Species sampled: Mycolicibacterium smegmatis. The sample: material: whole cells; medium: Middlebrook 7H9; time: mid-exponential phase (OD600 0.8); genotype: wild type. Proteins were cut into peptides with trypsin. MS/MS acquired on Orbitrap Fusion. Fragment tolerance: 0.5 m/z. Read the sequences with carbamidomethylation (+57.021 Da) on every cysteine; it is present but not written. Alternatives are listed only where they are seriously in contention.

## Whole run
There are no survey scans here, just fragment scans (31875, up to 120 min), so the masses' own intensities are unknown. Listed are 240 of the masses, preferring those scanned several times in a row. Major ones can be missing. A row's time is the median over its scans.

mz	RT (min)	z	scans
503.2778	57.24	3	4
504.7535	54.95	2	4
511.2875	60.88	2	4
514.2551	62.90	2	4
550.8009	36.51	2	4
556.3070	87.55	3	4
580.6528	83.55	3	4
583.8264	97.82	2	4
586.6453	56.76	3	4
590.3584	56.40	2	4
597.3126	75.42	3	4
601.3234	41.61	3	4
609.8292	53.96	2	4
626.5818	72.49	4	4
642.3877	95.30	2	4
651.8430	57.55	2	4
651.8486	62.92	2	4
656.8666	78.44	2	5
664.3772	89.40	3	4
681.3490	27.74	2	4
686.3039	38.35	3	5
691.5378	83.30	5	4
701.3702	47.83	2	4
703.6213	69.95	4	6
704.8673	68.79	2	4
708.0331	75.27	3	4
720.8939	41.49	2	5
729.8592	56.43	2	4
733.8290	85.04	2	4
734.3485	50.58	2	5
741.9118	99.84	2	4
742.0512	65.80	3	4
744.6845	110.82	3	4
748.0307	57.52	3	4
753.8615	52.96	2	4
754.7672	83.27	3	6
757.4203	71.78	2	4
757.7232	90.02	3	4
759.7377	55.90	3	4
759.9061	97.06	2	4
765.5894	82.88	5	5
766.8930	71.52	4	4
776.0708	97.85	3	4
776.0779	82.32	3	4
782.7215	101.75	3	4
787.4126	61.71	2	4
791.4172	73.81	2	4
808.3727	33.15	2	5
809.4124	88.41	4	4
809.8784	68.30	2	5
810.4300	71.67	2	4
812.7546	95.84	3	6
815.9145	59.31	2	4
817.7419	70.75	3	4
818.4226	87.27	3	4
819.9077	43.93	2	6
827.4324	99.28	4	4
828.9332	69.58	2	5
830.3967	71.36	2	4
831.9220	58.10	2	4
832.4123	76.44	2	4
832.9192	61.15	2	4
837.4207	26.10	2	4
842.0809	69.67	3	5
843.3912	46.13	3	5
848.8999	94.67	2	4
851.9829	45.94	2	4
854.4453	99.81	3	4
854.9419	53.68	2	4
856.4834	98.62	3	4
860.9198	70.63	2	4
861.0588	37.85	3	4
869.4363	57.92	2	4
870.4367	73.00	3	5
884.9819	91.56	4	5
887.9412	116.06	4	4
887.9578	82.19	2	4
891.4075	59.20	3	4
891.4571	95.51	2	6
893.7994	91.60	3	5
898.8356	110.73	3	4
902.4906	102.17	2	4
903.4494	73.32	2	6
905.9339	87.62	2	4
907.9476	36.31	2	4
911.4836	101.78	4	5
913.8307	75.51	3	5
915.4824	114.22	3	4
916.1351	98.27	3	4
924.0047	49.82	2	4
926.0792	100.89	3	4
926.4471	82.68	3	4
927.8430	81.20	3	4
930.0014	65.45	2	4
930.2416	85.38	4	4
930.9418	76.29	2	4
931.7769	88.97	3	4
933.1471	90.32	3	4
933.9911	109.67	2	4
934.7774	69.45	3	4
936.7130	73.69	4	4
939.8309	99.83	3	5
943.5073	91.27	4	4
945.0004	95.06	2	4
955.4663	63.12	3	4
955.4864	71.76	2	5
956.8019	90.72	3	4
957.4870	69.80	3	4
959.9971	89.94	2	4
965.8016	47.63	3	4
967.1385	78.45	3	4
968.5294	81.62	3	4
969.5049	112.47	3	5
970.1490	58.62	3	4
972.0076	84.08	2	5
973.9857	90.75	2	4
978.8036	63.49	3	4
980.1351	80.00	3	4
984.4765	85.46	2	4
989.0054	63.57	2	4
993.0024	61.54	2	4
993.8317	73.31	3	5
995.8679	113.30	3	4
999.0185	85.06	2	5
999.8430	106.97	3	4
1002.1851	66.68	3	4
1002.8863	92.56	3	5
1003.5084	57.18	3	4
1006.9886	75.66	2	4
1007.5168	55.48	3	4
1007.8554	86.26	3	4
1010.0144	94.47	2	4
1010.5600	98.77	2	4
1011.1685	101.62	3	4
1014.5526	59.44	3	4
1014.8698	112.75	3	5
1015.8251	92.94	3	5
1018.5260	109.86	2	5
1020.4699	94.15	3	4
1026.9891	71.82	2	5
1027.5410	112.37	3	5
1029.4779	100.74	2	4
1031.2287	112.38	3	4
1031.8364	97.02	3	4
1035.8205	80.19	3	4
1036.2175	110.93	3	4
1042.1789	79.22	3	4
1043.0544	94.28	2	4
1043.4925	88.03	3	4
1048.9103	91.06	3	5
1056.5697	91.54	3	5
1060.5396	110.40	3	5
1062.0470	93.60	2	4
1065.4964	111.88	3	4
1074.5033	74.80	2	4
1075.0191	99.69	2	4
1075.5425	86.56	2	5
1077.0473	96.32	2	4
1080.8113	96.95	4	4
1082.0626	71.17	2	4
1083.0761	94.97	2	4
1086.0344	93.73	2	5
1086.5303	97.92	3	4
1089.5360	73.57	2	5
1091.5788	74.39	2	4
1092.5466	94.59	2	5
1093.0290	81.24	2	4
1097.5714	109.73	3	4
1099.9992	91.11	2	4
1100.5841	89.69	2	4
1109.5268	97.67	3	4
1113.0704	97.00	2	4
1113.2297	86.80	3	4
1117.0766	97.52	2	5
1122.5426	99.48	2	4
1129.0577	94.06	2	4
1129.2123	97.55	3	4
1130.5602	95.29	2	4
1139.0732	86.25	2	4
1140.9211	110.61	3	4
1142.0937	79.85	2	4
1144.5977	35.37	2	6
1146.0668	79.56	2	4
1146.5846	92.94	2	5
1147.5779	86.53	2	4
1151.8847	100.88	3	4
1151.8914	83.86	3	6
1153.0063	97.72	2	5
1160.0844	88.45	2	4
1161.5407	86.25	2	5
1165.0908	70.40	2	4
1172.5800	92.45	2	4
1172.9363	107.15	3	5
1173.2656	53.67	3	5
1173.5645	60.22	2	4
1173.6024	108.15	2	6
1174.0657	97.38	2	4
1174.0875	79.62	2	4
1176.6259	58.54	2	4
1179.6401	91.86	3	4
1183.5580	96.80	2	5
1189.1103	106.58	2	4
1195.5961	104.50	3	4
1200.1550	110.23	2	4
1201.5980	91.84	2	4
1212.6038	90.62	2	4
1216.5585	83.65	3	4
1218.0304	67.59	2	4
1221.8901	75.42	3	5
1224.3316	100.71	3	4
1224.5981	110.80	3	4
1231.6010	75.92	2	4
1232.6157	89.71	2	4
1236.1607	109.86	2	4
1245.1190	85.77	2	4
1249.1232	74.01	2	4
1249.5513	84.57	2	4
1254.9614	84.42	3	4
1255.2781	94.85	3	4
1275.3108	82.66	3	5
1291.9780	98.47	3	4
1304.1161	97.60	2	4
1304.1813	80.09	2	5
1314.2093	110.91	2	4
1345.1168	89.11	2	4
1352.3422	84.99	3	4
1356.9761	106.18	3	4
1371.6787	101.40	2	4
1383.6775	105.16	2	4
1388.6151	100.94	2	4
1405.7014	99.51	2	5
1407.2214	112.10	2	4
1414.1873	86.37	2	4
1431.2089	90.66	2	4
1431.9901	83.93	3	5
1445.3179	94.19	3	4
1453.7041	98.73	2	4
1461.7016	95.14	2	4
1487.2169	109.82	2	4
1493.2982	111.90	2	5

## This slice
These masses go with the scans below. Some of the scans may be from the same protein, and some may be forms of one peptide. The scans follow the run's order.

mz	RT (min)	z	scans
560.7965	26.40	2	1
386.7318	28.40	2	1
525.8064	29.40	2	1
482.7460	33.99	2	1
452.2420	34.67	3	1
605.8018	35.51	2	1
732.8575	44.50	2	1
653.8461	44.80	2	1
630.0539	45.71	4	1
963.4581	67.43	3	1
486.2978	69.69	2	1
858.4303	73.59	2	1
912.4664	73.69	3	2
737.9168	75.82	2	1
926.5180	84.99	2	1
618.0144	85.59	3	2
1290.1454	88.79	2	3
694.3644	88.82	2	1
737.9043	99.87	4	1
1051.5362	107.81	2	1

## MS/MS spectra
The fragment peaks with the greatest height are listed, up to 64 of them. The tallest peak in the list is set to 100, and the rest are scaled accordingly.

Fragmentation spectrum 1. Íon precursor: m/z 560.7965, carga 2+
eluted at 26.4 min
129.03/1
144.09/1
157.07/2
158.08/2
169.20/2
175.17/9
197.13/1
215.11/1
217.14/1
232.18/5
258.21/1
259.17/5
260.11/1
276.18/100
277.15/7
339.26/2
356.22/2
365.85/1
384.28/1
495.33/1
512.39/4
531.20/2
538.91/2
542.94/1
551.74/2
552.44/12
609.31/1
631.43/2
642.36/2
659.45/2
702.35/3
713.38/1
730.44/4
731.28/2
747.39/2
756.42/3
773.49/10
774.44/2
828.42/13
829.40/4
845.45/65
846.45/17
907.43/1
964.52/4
Candidate: RGGIQFADTR [confident]
Fragment annotation:
y1-H2O: 157.07
y1-NH3: 158.08
y1: 175.17
y2-NH3: 259.17
y2: 276.18
b5: 512.39
b6: 659.45
a7: 702.35
b7: 730.44
b7 M+1: 731.28
b8-NH3: 828.42
b8-NH3 M+1: 829.40
b8: 845.45
b8 M+1: 846.45
y9: 964.52

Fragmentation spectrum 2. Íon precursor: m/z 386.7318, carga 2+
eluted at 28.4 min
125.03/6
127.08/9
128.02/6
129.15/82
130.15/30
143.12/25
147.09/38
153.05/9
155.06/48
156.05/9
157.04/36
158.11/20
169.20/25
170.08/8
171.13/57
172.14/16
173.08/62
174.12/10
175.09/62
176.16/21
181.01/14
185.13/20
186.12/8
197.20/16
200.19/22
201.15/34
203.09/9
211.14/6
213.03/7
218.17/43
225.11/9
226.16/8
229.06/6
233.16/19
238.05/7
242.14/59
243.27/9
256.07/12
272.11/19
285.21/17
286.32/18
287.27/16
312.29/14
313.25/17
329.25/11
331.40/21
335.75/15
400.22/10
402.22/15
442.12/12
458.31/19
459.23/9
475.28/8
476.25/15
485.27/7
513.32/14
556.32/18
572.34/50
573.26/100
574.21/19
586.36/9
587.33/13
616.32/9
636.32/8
Candidate: AEGLAIAK [tentative]; or AEAIGLAK [doubtful]
Different peptides fit this precursor.
Fragment annotation under the best match:
y1-H2O: 129.15
y1: 147.09
a2: 173.08
y2-H2O: 200.19
b2: 201.15
y2: 218.17
y3-H2O: 313.25
y4: 402.22
y6: 572.34

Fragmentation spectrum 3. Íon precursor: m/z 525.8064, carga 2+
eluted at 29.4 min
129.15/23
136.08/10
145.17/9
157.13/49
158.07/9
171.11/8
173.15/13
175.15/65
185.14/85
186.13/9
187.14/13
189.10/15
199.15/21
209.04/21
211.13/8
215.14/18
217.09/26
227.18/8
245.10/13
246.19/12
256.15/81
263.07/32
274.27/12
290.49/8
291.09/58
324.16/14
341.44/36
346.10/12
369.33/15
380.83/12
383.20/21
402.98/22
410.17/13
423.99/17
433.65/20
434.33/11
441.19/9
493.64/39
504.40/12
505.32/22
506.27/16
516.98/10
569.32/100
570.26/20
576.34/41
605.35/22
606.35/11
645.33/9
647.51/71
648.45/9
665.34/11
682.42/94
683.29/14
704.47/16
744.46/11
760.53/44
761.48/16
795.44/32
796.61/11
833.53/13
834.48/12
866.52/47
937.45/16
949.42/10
Candidate: LAALIGEHAR [confident]
Fragment annotation:
a2: 157.13
y1: 175.15
b2: 185.14
y2: 246.19
b3: 256.15
b4: 369.33
y3: 383.20
p-H2O^2: 516.98
y5: 569.32
y5 M+1: 570.26
y6-NH3: 665.34
y6: 682.42
y6 M+1: 683.29
y7: 795.44
y7 M+1: 796.61
y8: 866.52
y9: 937.45

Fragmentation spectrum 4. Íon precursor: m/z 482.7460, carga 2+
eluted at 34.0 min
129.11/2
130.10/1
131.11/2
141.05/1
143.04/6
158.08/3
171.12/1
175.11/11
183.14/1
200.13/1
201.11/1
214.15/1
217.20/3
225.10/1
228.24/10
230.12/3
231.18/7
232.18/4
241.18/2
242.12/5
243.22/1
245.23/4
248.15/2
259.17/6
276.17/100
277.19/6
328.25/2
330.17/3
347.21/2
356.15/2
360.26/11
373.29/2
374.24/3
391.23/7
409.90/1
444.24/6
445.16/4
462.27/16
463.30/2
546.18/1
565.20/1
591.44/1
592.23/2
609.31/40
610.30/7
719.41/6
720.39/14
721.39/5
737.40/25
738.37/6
Against scan 1, this peptide measures about 156.10 Da lighter. Shared peaks include scan 1's y1 and y2. Moved by the same mass: scan 1's b5 to 356.15 (b4 here).
Candidate: GGIQFADTR [confident]
Fragment annotation:
y1-NH3: 158.08
y1: 175.11
b3: 228.24
y2-NH3: 259.17
y2: 276.17
b4: 356.15
y6-H2O^2: 360.26
y3-H2O: 373.29
y3-NH3: 374.24
y3: 391.23
y4-H2O: 444.24
y4: 462.27
y4 M+1: 463.30
y5: 609.31
y5 M+1: 610.30
y6-H2O: 719.41
y6-NH3: 720.39
y6-NH3 M+1: 721.39
y6: 737.40
y6 M+1: 738.37

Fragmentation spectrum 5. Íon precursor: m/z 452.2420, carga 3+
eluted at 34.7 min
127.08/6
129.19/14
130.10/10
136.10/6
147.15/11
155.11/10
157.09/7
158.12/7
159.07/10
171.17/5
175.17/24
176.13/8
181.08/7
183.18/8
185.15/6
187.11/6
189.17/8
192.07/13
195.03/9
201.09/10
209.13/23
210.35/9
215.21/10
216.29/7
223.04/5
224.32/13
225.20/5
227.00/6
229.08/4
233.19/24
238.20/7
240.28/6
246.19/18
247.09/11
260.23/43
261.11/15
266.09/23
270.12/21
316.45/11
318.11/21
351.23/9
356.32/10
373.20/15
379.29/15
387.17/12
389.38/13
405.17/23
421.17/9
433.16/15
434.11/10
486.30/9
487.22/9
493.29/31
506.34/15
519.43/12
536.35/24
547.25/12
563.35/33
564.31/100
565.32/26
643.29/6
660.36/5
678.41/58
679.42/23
Candidate: AHGINAIDGPYVK [confident]
Fragment annotation:
immonium Y: 136.10
y1: 147.15
b2: 209.13
a3: 238.20
y2: 246.19
b3: 266.09
a4: 351.23
b4: 379.29
b5: 493.29
y4: 506.34
y5: 563.35
b6: 564.31
b6 M+1: 565.32
y6: 678.41
y6 M+1: 679.42

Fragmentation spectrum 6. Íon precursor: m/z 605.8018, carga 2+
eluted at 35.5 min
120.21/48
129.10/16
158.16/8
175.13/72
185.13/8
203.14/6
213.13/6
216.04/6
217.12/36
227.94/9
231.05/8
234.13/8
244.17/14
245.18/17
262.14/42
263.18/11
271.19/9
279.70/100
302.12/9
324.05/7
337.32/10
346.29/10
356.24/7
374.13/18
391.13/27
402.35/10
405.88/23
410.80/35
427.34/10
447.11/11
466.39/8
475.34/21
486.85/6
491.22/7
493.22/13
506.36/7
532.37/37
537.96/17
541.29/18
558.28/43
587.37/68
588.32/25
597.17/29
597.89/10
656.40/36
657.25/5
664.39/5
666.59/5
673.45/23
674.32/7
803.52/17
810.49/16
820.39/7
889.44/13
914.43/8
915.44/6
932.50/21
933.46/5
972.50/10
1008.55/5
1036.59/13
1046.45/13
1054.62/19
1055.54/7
Candidate: FNEFDNLRR [confident]
Fragment annotation:
y1-NH3: 158.16
y1: 175.13
a2: 234.13
b2-H2O: 244.17
b2-NH3: 245.18
b2: 262.14
y4^2: 279.70
y5^2: 337.32
b3-NH3: 374.13
b3: 391.13
y6^2: 410.80
y3-NH3: 427.34
y7-H2O^2: 466.39
y7^2: 475.34
y8^2: 532.37
y4-NH3: 541.29
y4: 558.28
y5: 673.45
y5 M+1: 674.32
y6: 820.39
y7-NH3: 932.50
y7-NH3 M+1: 933.46
a8: 1008.55
b8: 1036.59
y8-NH3: 1046.45

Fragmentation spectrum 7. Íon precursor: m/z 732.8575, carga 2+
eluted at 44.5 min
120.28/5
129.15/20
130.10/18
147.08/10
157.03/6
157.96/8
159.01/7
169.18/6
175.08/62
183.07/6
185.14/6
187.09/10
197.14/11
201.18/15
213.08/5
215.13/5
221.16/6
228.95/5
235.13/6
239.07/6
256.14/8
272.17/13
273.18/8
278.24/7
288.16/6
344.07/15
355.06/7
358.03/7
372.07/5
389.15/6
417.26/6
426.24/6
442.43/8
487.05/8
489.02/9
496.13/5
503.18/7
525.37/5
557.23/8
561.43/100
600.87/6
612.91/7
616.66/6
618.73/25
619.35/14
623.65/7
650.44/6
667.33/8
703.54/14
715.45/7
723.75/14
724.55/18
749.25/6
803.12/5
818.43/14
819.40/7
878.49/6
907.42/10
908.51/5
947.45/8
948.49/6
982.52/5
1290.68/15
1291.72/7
Candidate: IDDFRDLNSVDR [fairly confident]
Fragment annotation:
immonium F: 120.28
y1-H2O: 157.03
y1: 175.08
a2: 201.18
b2: 228.95
y2-H2O: 272.17
b3: 344.07
y3: 389.15
y9^2: 561.43
y10^2: 618.73
a5: 619.35
y6: 703.54
p-H2O^2: 723.75
y7: 818.43
y7 M+1: 819.40
b11: 1290.68
b11 M+1: 1291.72

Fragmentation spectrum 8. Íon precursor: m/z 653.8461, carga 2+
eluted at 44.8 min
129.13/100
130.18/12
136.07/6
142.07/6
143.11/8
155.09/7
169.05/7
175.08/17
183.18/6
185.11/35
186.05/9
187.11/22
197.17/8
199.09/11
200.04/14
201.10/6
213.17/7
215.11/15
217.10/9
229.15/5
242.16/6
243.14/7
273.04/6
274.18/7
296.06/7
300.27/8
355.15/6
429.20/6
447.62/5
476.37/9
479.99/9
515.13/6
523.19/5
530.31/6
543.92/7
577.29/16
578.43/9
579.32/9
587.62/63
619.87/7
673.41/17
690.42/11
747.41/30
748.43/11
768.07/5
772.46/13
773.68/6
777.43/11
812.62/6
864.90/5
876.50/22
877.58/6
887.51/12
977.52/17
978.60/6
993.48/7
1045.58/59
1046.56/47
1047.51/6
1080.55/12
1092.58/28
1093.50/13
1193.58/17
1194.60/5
Candidate: ITDTEGLTTLSR [confident]
Fragment annotation:
y1: 175.08
a2: 187.11
b2-H2O: 197.17
b2: 215.11
y4: 476.37
y5: 577.29
y6-NH3: 673.41
y6: 690.42
y7: 747.41
y7 M+1: 748.43
y8: 876.50
y8 M+1: 877.58
y9: 977.52
y9 M+1: 978.60
b10: 1045.58
b10 M+1: 1046.56
y10: 1092.58
y10 M+1: 1093.50
y11: 1193.58
y11 M+1: 1194.60

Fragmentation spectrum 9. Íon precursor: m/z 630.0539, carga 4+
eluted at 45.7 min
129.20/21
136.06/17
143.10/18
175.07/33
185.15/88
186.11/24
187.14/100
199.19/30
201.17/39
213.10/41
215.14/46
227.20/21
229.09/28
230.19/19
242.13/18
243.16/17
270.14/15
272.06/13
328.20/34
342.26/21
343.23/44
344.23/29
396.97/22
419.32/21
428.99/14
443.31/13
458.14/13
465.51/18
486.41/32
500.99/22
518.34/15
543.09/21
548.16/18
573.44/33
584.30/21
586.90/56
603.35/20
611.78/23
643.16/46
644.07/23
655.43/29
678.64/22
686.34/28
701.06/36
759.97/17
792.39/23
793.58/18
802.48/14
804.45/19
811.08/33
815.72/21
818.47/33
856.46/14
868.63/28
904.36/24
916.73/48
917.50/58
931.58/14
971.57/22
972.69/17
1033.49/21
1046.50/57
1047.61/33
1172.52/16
Candidate: TLEVGGQPDGYDIGDAHHHVLMR [confident]
Fragment annotation:
immonium Y: 136.06
y1: 175.07
a2: 187.14
b2: 215.14
y5^2: 328.20
y6^2: 396.97
y3: 419.32
b4: 443.31
y7^2: 465.51
y8^2: 500.99
y4: 518.34
y10^2: 586.90
y16^3: 611.78
y11^2: 643.16
y5: 655.43
y12^2: 701.06
y6: 792.39
y14^2: 811.08
y15^2: 868.63
y16^2: 916.73
y10: 1172.52

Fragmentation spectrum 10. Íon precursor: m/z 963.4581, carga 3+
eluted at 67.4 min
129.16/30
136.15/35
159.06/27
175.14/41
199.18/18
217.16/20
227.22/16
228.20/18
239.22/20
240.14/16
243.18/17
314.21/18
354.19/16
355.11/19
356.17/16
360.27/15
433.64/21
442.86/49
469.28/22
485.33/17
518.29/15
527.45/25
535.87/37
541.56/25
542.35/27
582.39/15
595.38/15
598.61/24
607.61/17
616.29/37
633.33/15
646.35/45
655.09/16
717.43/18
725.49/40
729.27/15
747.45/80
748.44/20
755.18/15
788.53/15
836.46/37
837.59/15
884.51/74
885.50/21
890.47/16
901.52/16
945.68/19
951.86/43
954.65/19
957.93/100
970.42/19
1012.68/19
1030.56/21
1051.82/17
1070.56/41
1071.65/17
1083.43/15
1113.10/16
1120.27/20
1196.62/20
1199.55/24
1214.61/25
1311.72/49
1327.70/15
Candidate: QKDYDHAELILEAYEWHTSQAGGAR [confident]
Fragment annotation:
b2^2: 129.16
immonium Y: 136.15
immonium W: 159.06
y1: 175.14
y2-H2O: 228.20
b2-H2O: 239.22
b3-H2O: 354.19
b3-NH3: 355.11
y4: 360.27
y9^2: 442.86
b4-NH3: 518.29
y10^2: 535.87
b5-NH3: 633.33
y7: 646.35
y13^2: 717.43
y8: 747.45
y8 M+1: 748.44
b14-H2O^2: 836.46
y9: 884.51
y9 M+1: 885.50
y17^2: 951.86
b8-NH3: 970.42
y19^2: 1051.82
y10: 1070.56
b9-NH3: 1083.43
b18-H2O^2: 1113.10
y20^2: 1120.27
b10-NH3: 1196.62
y11: 1199.55

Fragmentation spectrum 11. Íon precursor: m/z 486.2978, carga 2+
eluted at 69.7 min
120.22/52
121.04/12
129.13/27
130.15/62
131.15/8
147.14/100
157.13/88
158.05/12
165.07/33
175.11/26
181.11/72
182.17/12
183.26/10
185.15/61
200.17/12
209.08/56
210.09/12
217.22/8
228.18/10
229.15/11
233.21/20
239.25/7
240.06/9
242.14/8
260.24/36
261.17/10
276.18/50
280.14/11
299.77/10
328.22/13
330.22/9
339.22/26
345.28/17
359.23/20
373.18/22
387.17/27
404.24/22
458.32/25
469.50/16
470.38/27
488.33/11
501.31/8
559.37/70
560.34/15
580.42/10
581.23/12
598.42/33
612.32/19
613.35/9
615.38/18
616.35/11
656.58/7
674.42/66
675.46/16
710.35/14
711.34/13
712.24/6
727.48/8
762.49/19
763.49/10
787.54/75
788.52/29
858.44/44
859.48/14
Candidate: LALDTLGLR [confident]
Fragment annotation:
a2 or y1-H2O: 157.13
y1: 175.11
b2: 185.15
b3-H2O or y5^2: 280.14
y3-NH3: 328.22
y3: 345.28
y4: 458.32
y5: 559.37
y5 M+1: 560.34
y6: 674.42
y6 M+1: 675.46
y7: 787.54
y7 M+1: 788.52
y8: 858.44
y8 M+1: 859.48

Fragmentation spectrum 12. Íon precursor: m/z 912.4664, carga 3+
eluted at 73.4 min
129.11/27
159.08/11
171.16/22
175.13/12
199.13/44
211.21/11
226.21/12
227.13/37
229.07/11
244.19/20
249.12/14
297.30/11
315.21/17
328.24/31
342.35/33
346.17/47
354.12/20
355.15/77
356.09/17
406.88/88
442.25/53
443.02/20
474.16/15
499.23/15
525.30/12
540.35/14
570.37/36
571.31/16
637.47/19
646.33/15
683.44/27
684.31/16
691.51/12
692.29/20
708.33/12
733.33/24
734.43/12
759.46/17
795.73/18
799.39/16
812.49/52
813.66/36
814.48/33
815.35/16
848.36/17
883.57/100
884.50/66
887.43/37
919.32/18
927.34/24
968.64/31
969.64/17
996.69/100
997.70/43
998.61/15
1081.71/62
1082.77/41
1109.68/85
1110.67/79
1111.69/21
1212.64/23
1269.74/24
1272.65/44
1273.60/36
Candidate: RITGAALEALLPEQPQQADSGDKPTE [confident]
Fragment annotation:
a1: 129.11
y2: 249.12
b7^2: 342.35
y3: 346.17
b8^2: 406.88
b9^2: 442.25
y4: 474.16
b5: 499.23
b6: 570.37
y6: 646.33
b7: 683.44
y7: 733.33
y7 M+1: 734.43
b8: 812.49
y8: 848.36
b9: 883.57
b9 M+1: 884.50
y9: 919.32
y17^2: 927.34
b10: 996.69
b10 M+1: 997.70
b11: 1109.68
y12: 1272.65
y12 M+1: 1273.60

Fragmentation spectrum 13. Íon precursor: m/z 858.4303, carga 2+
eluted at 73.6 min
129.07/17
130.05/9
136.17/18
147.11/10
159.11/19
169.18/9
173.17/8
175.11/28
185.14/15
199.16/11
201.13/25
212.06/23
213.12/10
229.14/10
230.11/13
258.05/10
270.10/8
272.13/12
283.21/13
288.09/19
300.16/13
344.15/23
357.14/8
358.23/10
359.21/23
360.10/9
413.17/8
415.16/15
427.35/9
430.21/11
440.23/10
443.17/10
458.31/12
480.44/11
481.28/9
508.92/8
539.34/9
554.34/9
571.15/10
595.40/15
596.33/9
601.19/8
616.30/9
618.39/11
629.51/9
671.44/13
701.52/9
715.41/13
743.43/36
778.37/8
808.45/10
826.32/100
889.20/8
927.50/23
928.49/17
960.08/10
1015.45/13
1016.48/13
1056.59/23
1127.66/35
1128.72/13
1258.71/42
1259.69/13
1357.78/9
Candidate: ASAEVMAEAIGFHLNR [confident]
Fragment annotation:
b2: 159.11
y1: 175.11
b3-H2O: 212.06
b3: 230.11
y2-NH3: 272.13
b4: 359.21
a5: 430.21
b5-H2O: 440.23
b5: 458.31
y4: 539.34
y6: 743.43
y8: 927.50
y8 M+1: 928.49
y9: 1056.59
y10: 1127.66
y10 M+1: 1128.72
y11: 1258.71
y11 M+1: 1259.69
y12: 1357.78

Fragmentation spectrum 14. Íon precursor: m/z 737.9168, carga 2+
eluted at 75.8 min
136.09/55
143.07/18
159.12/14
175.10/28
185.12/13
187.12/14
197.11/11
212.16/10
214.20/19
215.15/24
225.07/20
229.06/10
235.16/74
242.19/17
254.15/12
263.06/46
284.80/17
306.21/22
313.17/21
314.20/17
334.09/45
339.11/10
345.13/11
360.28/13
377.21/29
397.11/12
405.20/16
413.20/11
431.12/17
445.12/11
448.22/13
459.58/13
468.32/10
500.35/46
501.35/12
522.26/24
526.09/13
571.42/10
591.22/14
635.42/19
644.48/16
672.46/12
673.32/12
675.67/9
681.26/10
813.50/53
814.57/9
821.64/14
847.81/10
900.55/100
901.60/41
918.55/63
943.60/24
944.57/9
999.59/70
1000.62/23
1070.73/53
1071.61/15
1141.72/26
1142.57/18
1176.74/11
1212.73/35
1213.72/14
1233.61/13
Candidate: VYAAAVSPTDVLLR [confident]
Fragment annotation:
immonium Y: 136.09
y1: 175.10
a2: 235.16
b2: 263.06
a3: 306.21
b3: 334.09
a4: 377.21
b4: 405.20
a5: 448.22
y4: 500.35
y4 M+1: 501.35
y11^2: 571.42
y7: 813.50
y7 M+1: 814.57
y8: 900.55
y8 M+1: 901.60
y9: 999.59
y9 M+1: 1000.62
y10: 1070.73
y10 M+1: 1071.61
y11: 1141.72
y11 M+1: 1142.57
y12: 1212.73
y12 M+1: 1213.72

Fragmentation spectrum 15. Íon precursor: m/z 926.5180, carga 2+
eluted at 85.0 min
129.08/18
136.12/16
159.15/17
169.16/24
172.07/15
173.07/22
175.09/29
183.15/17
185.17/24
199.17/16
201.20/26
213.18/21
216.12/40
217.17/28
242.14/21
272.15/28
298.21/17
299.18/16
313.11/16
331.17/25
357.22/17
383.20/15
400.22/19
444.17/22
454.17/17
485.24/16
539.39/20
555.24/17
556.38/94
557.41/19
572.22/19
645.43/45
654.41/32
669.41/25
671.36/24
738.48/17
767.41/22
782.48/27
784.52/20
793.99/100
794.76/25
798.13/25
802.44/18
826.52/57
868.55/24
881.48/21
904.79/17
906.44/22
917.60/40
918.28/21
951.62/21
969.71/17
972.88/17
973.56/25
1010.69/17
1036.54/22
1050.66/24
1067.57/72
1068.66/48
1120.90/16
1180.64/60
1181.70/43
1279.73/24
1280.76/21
Candidate: SLGPSTLEVAILDAGRPR [confident]
Fragment annotation:
a2: 173.07
y1: 175.09
b2-H2O: 183.15
b2: 201.20
y2: 272.15
y4: 485.24
y5: 556.38
y5 M+1: 557.41
y6: 671.36
b8-H2O or y7-NH3: 767.41
y7: 784.52
y15^2: 798.13
y16^2: 826.52
p-H2O^2: 917.60
y10-NH3 or b11-H2O: 1050.66
y10: 1067.57

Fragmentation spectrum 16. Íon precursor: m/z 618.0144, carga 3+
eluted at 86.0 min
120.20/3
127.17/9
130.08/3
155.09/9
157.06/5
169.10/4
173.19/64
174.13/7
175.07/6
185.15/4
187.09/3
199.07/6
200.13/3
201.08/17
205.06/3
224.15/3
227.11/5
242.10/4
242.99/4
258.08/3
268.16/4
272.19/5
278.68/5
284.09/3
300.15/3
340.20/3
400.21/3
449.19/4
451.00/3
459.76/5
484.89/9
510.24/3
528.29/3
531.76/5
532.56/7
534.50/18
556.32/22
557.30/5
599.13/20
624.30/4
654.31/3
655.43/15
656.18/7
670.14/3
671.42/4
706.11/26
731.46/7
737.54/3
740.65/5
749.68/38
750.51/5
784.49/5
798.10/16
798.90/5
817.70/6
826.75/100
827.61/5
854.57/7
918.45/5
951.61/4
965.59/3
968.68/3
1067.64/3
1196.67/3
The same neutral mass as scan 15, at another charge. Recurring here: that scan's b2, y2, y5, y6, y7, y10, y15^2 and y16^2.
Candidate: SLGPSTLEVAILDAGRPR [confident]
Fragment annotation:
y1-H2O: 157.06
a2: 173.19
b2: 201.08
b3: 258.08
y2: 272.19
y5^2: 278.68
y8^2: 449.19
y9^2: 484.89
y10^2: 534.50
y5: 556.32
y5 M+1: 557.30
y11^2: 599.13
y6-NH3: 654.31
y12^2: 655.43
y6: 671.42
y13^2: 706.11
y14^2: 749.68
y7: 784.49
y15^2: 798.10
y16^2: 826.75
y10: 1067.64
y11: 1196.67

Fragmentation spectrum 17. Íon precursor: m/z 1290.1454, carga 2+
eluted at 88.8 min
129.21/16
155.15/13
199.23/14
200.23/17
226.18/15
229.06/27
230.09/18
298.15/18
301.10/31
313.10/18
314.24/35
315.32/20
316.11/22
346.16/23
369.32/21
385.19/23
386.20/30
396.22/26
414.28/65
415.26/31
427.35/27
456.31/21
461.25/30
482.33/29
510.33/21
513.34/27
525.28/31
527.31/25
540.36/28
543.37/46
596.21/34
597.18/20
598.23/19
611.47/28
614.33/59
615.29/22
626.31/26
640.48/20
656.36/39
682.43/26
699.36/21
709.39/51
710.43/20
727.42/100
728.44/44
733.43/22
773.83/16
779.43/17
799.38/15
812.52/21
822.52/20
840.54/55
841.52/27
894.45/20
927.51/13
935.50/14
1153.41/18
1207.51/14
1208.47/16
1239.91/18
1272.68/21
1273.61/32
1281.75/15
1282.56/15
Against scan 12, this peptide measures about 156.10 Da lighter. Recurring here: that scan's y3, y7 and y12. Moved by the same mass: that scan's b6 to 414.28 (b5 here), b7 to 527.31 (b6 here), b8 to 656.36 (b7 here), b9 to 727.42 (b8 here), b10 to 840.54 (b9 here).
Candidate: ITGAALEALLPEQPQQADSGDKPTE [fairly confident]
Fragment annotation:
y3: 346.16
a5: 386.20
b5-H2O: 396.22
b5: 414.28
y4-H2O: 456.31
b6: 527.31
b7: 656.36
a8: 699.36
b8-H2O: 709.39
b8-H2O M+1: 710.43
b8: 727.42
b8 M+1: 728.44
y7: 733.43
a9: 812.52
b9-H2O: 822.52
b9: 840.54
b9 M+1: 841.52
b10-H2O: 935.50
y12: 1272.68

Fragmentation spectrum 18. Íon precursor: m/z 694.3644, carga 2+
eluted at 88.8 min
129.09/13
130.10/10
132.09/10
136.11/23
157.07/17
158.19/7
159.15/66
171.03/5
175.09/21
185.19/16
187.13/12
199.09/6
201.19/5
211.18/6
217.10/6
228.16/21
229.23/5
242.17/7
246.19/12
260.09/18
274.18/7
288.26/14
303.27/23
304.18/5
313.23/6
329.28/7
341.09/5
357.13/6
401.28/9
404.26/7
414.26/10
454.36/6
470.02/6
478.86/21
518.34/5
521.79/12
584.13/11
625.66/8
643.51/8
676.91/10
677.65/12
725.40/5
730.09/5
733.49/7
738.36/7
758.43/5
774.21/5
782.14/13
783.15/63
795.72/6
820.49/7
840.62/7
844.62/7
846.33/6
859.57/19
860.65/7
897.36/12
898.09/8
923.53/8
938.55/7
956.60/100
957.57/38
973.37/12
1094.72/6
Candidate: ASSWPTDLELLR [confident]
Fragment annotation:
y1-H2O: 157.07
y1: 175.09
b3-H2O: 228.16
b3: 246.19
y2: 288.26
y3: 401.28
a4: 404.26
b4-H2O: 414.26
y8^2: 478.86
y5: 643.51
y6: 758.43
y7: 859.57
y7 M+1: 860.65
y8-H2O: 938.55
y8: 956.60
y8 M+1: 957.57

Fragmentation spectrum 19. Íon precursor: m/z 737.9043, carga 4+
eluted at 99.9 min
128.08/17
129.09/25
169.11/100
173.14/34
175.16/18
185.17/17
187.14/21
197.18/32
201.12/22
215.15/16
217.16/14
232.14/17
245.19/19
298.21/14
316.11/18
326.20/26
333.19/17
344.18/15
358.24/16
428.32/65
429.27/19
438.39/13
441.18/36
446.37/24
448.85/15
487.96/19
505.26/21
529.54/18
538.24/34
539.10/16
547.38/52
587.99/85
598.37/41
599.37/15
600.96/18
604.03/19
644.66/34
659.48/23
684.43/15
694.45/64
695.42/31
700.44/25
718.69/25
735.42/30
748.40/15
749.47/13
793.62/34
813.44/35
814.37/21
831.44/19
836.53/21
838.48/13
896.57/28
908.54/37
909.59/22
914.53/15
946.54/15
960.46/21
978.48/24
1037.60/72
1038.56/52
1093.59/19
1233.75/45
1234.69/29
Candidate: VTDVSHVHALDLLLTQLEQTHGLPVGR [confident]
Fragment annotation:
a2: 173.14
y1: 175.16
b2: 201.12
y2: 232.14
b3-H2O: 298.21
b3: 316.11
y4: 428.32
y4 M+1: 429.27
b8^2: 438.39
y10^2: 547.38
b11^2: 587.99
y6: 598.37
y6 M+1: 599.37
y11^2: 604.03
b12^2: 644.66
y13^2: 718.69
y7: 735.42
b14-H2O^2: 748.40
y15^2: 831.44
y8: 836.53
b9 or y9-H2O: 946.54
y19^2: 1037.60
y10: 1093.59

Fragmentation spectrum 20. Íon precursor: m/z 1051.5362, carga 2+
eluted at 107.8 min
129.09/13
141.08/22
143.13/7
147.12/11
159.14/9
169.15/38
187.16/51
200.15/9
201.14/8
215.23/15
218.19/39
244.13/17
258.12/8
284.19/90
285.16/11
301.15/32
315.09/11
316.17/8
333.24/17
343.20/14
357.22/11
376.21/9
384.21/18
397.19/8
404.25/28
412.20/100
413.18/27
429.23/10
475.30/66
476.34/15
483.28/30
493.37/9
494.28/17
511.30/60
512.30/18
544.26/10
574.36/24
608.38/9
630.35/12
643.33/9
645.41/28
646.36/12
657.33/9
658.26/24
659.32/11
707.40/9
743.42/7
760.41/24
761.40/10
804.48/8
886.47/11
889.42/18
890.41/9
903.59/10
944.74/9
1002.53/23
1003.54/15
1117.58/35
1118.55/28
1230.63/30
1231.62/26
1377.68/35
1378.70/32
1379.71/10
Candidate: TLPADQVFLDLEDAVAADAK [confident]
Fragment annotation:
y1-H2O: 129.09
y1: 147.12
a2: 187.16
y2-H2O: 200.15
b2: 215.23
y2: 218.19
a3: 284.19
y3: 333.24
y4: 404.25
y5: 475.30
y5 M+1: 476.34
y6: 574.36
b6-H2O: 608.38
y7: 645.41
y7 M+1: 646.36
b7-H2O: 707.40
y8-NH3: 743.42
y8: 760.41
y8 M+1: 761.40
y9: 889.42
y9 M+1: 890.41
y18^2: 944.74
y10: 1002.53
y10 M+1: 1003.54
y11: 1117.58
y11 M+1: 1118.55
y12: 1230.63
y12 M+1: 1231.62
y13: 1377.68
y13 M+1: 1378.70

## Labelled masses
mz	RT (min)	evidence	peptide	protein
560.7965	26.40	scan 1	RGGIQFADTR	prcA
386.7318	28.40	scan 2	AEGLAIAK (only a guess)	Metallophosphoesterase (I7G0F5), if the peptide is right
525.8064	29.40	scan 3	LAALIGEHAR	GntR family transcriptional regulator (I7G1Z3)
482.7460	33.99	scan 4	GGIQFADTR	prcA
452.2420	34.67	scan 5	AHGINAIDGPYVK	Citrate (Pro-3S)-lyase (I7GDG4)
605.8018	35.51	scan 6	FNEFDNLRR	prcA
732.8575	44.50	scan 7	IDDFRDLNSVDR	23s ribosomal RNA methyltransferase (A0R432)
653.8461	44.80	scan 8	ITDTEGLTTLSR	Zinc-binding alcohol dehydrogenase (A0QZL1)
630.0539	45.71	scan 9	TLEVGGQPDGYDIGDAHHHVLMR	Citrate (Pro-3S)-lyase (I7GDG4)
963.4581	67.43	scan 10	QKDYDHAELILEAYEWHTSQAGGAR	Citrate (Pro-3S)-lyase (I7GDG4)
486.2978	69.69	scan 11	LALDTLGLR	Zinc-binding alcohol dehydrogenase (A0QZL1)
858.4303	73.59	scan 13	ASAEVMAEAIGFHLNR	23s ribosomal RNA methyltransferase (A0R432)
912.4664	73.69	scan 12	RITGAALEALLPEQPQQADSGDKPTE	prcA
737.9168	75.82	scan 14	VYAAAVSPTDVLLR	Zinc-binding alcohol dehydrogenase (A0QZL1)
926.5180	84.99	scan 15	SLGPSTLEVAILDAGRPR	prcA
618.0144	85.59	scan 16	SLGPSTLEVAILDAGRPR	prcA
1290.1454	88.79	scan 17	ITGAALEALLPEQPQQADSGDKPTE	prcA
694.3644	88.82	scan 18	ASSWPTDLELLR	23s ribosomal RNA methyltransferase (A0R432)
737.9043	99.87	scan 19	VTDVSHVHALDLLLTQLEQTHGLPVGR	Citrate (Pro-3S)-lyase (I7GDG4)
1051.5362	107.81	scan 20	TLPADQVFLDLEDAVAADAK	Citrate (Pro-3S)-lyase (I7GDG4)

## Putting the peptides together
- Scans 1, 4, 6, 12, 15, 16 and 17: 6 peptides of Proteasome subunit alpha (prcA, A0QZ46). These scans cover residues 68-85, 199-216 and 221-246 of its 246 residues.
- Scans 5, 9, 10, 19 and 20: 5 peptides of Citrate (Pro-3S)-lyase (MSMEI_4937, I7GDG4). These scans cover residues 36-55, 111-137, 180-202, 209-221 and 262-286 of its 327 residues.
- Scans 7, 13 and 18: 3 peptides of 23s ribosomal RNA methyltransferase (MSMEG_5687, A0R432). These scans cover residues 17-28, 88-103 and 184-195 of its 277 residues.
- Scans 8, 11 and 14: 3 peptides of Zinc-binding alcohol dehydrogenase (MSMEG_4064, A0QZL1). These scans cover residues 53-66, 157-165 and 281-292 of its 333 residues.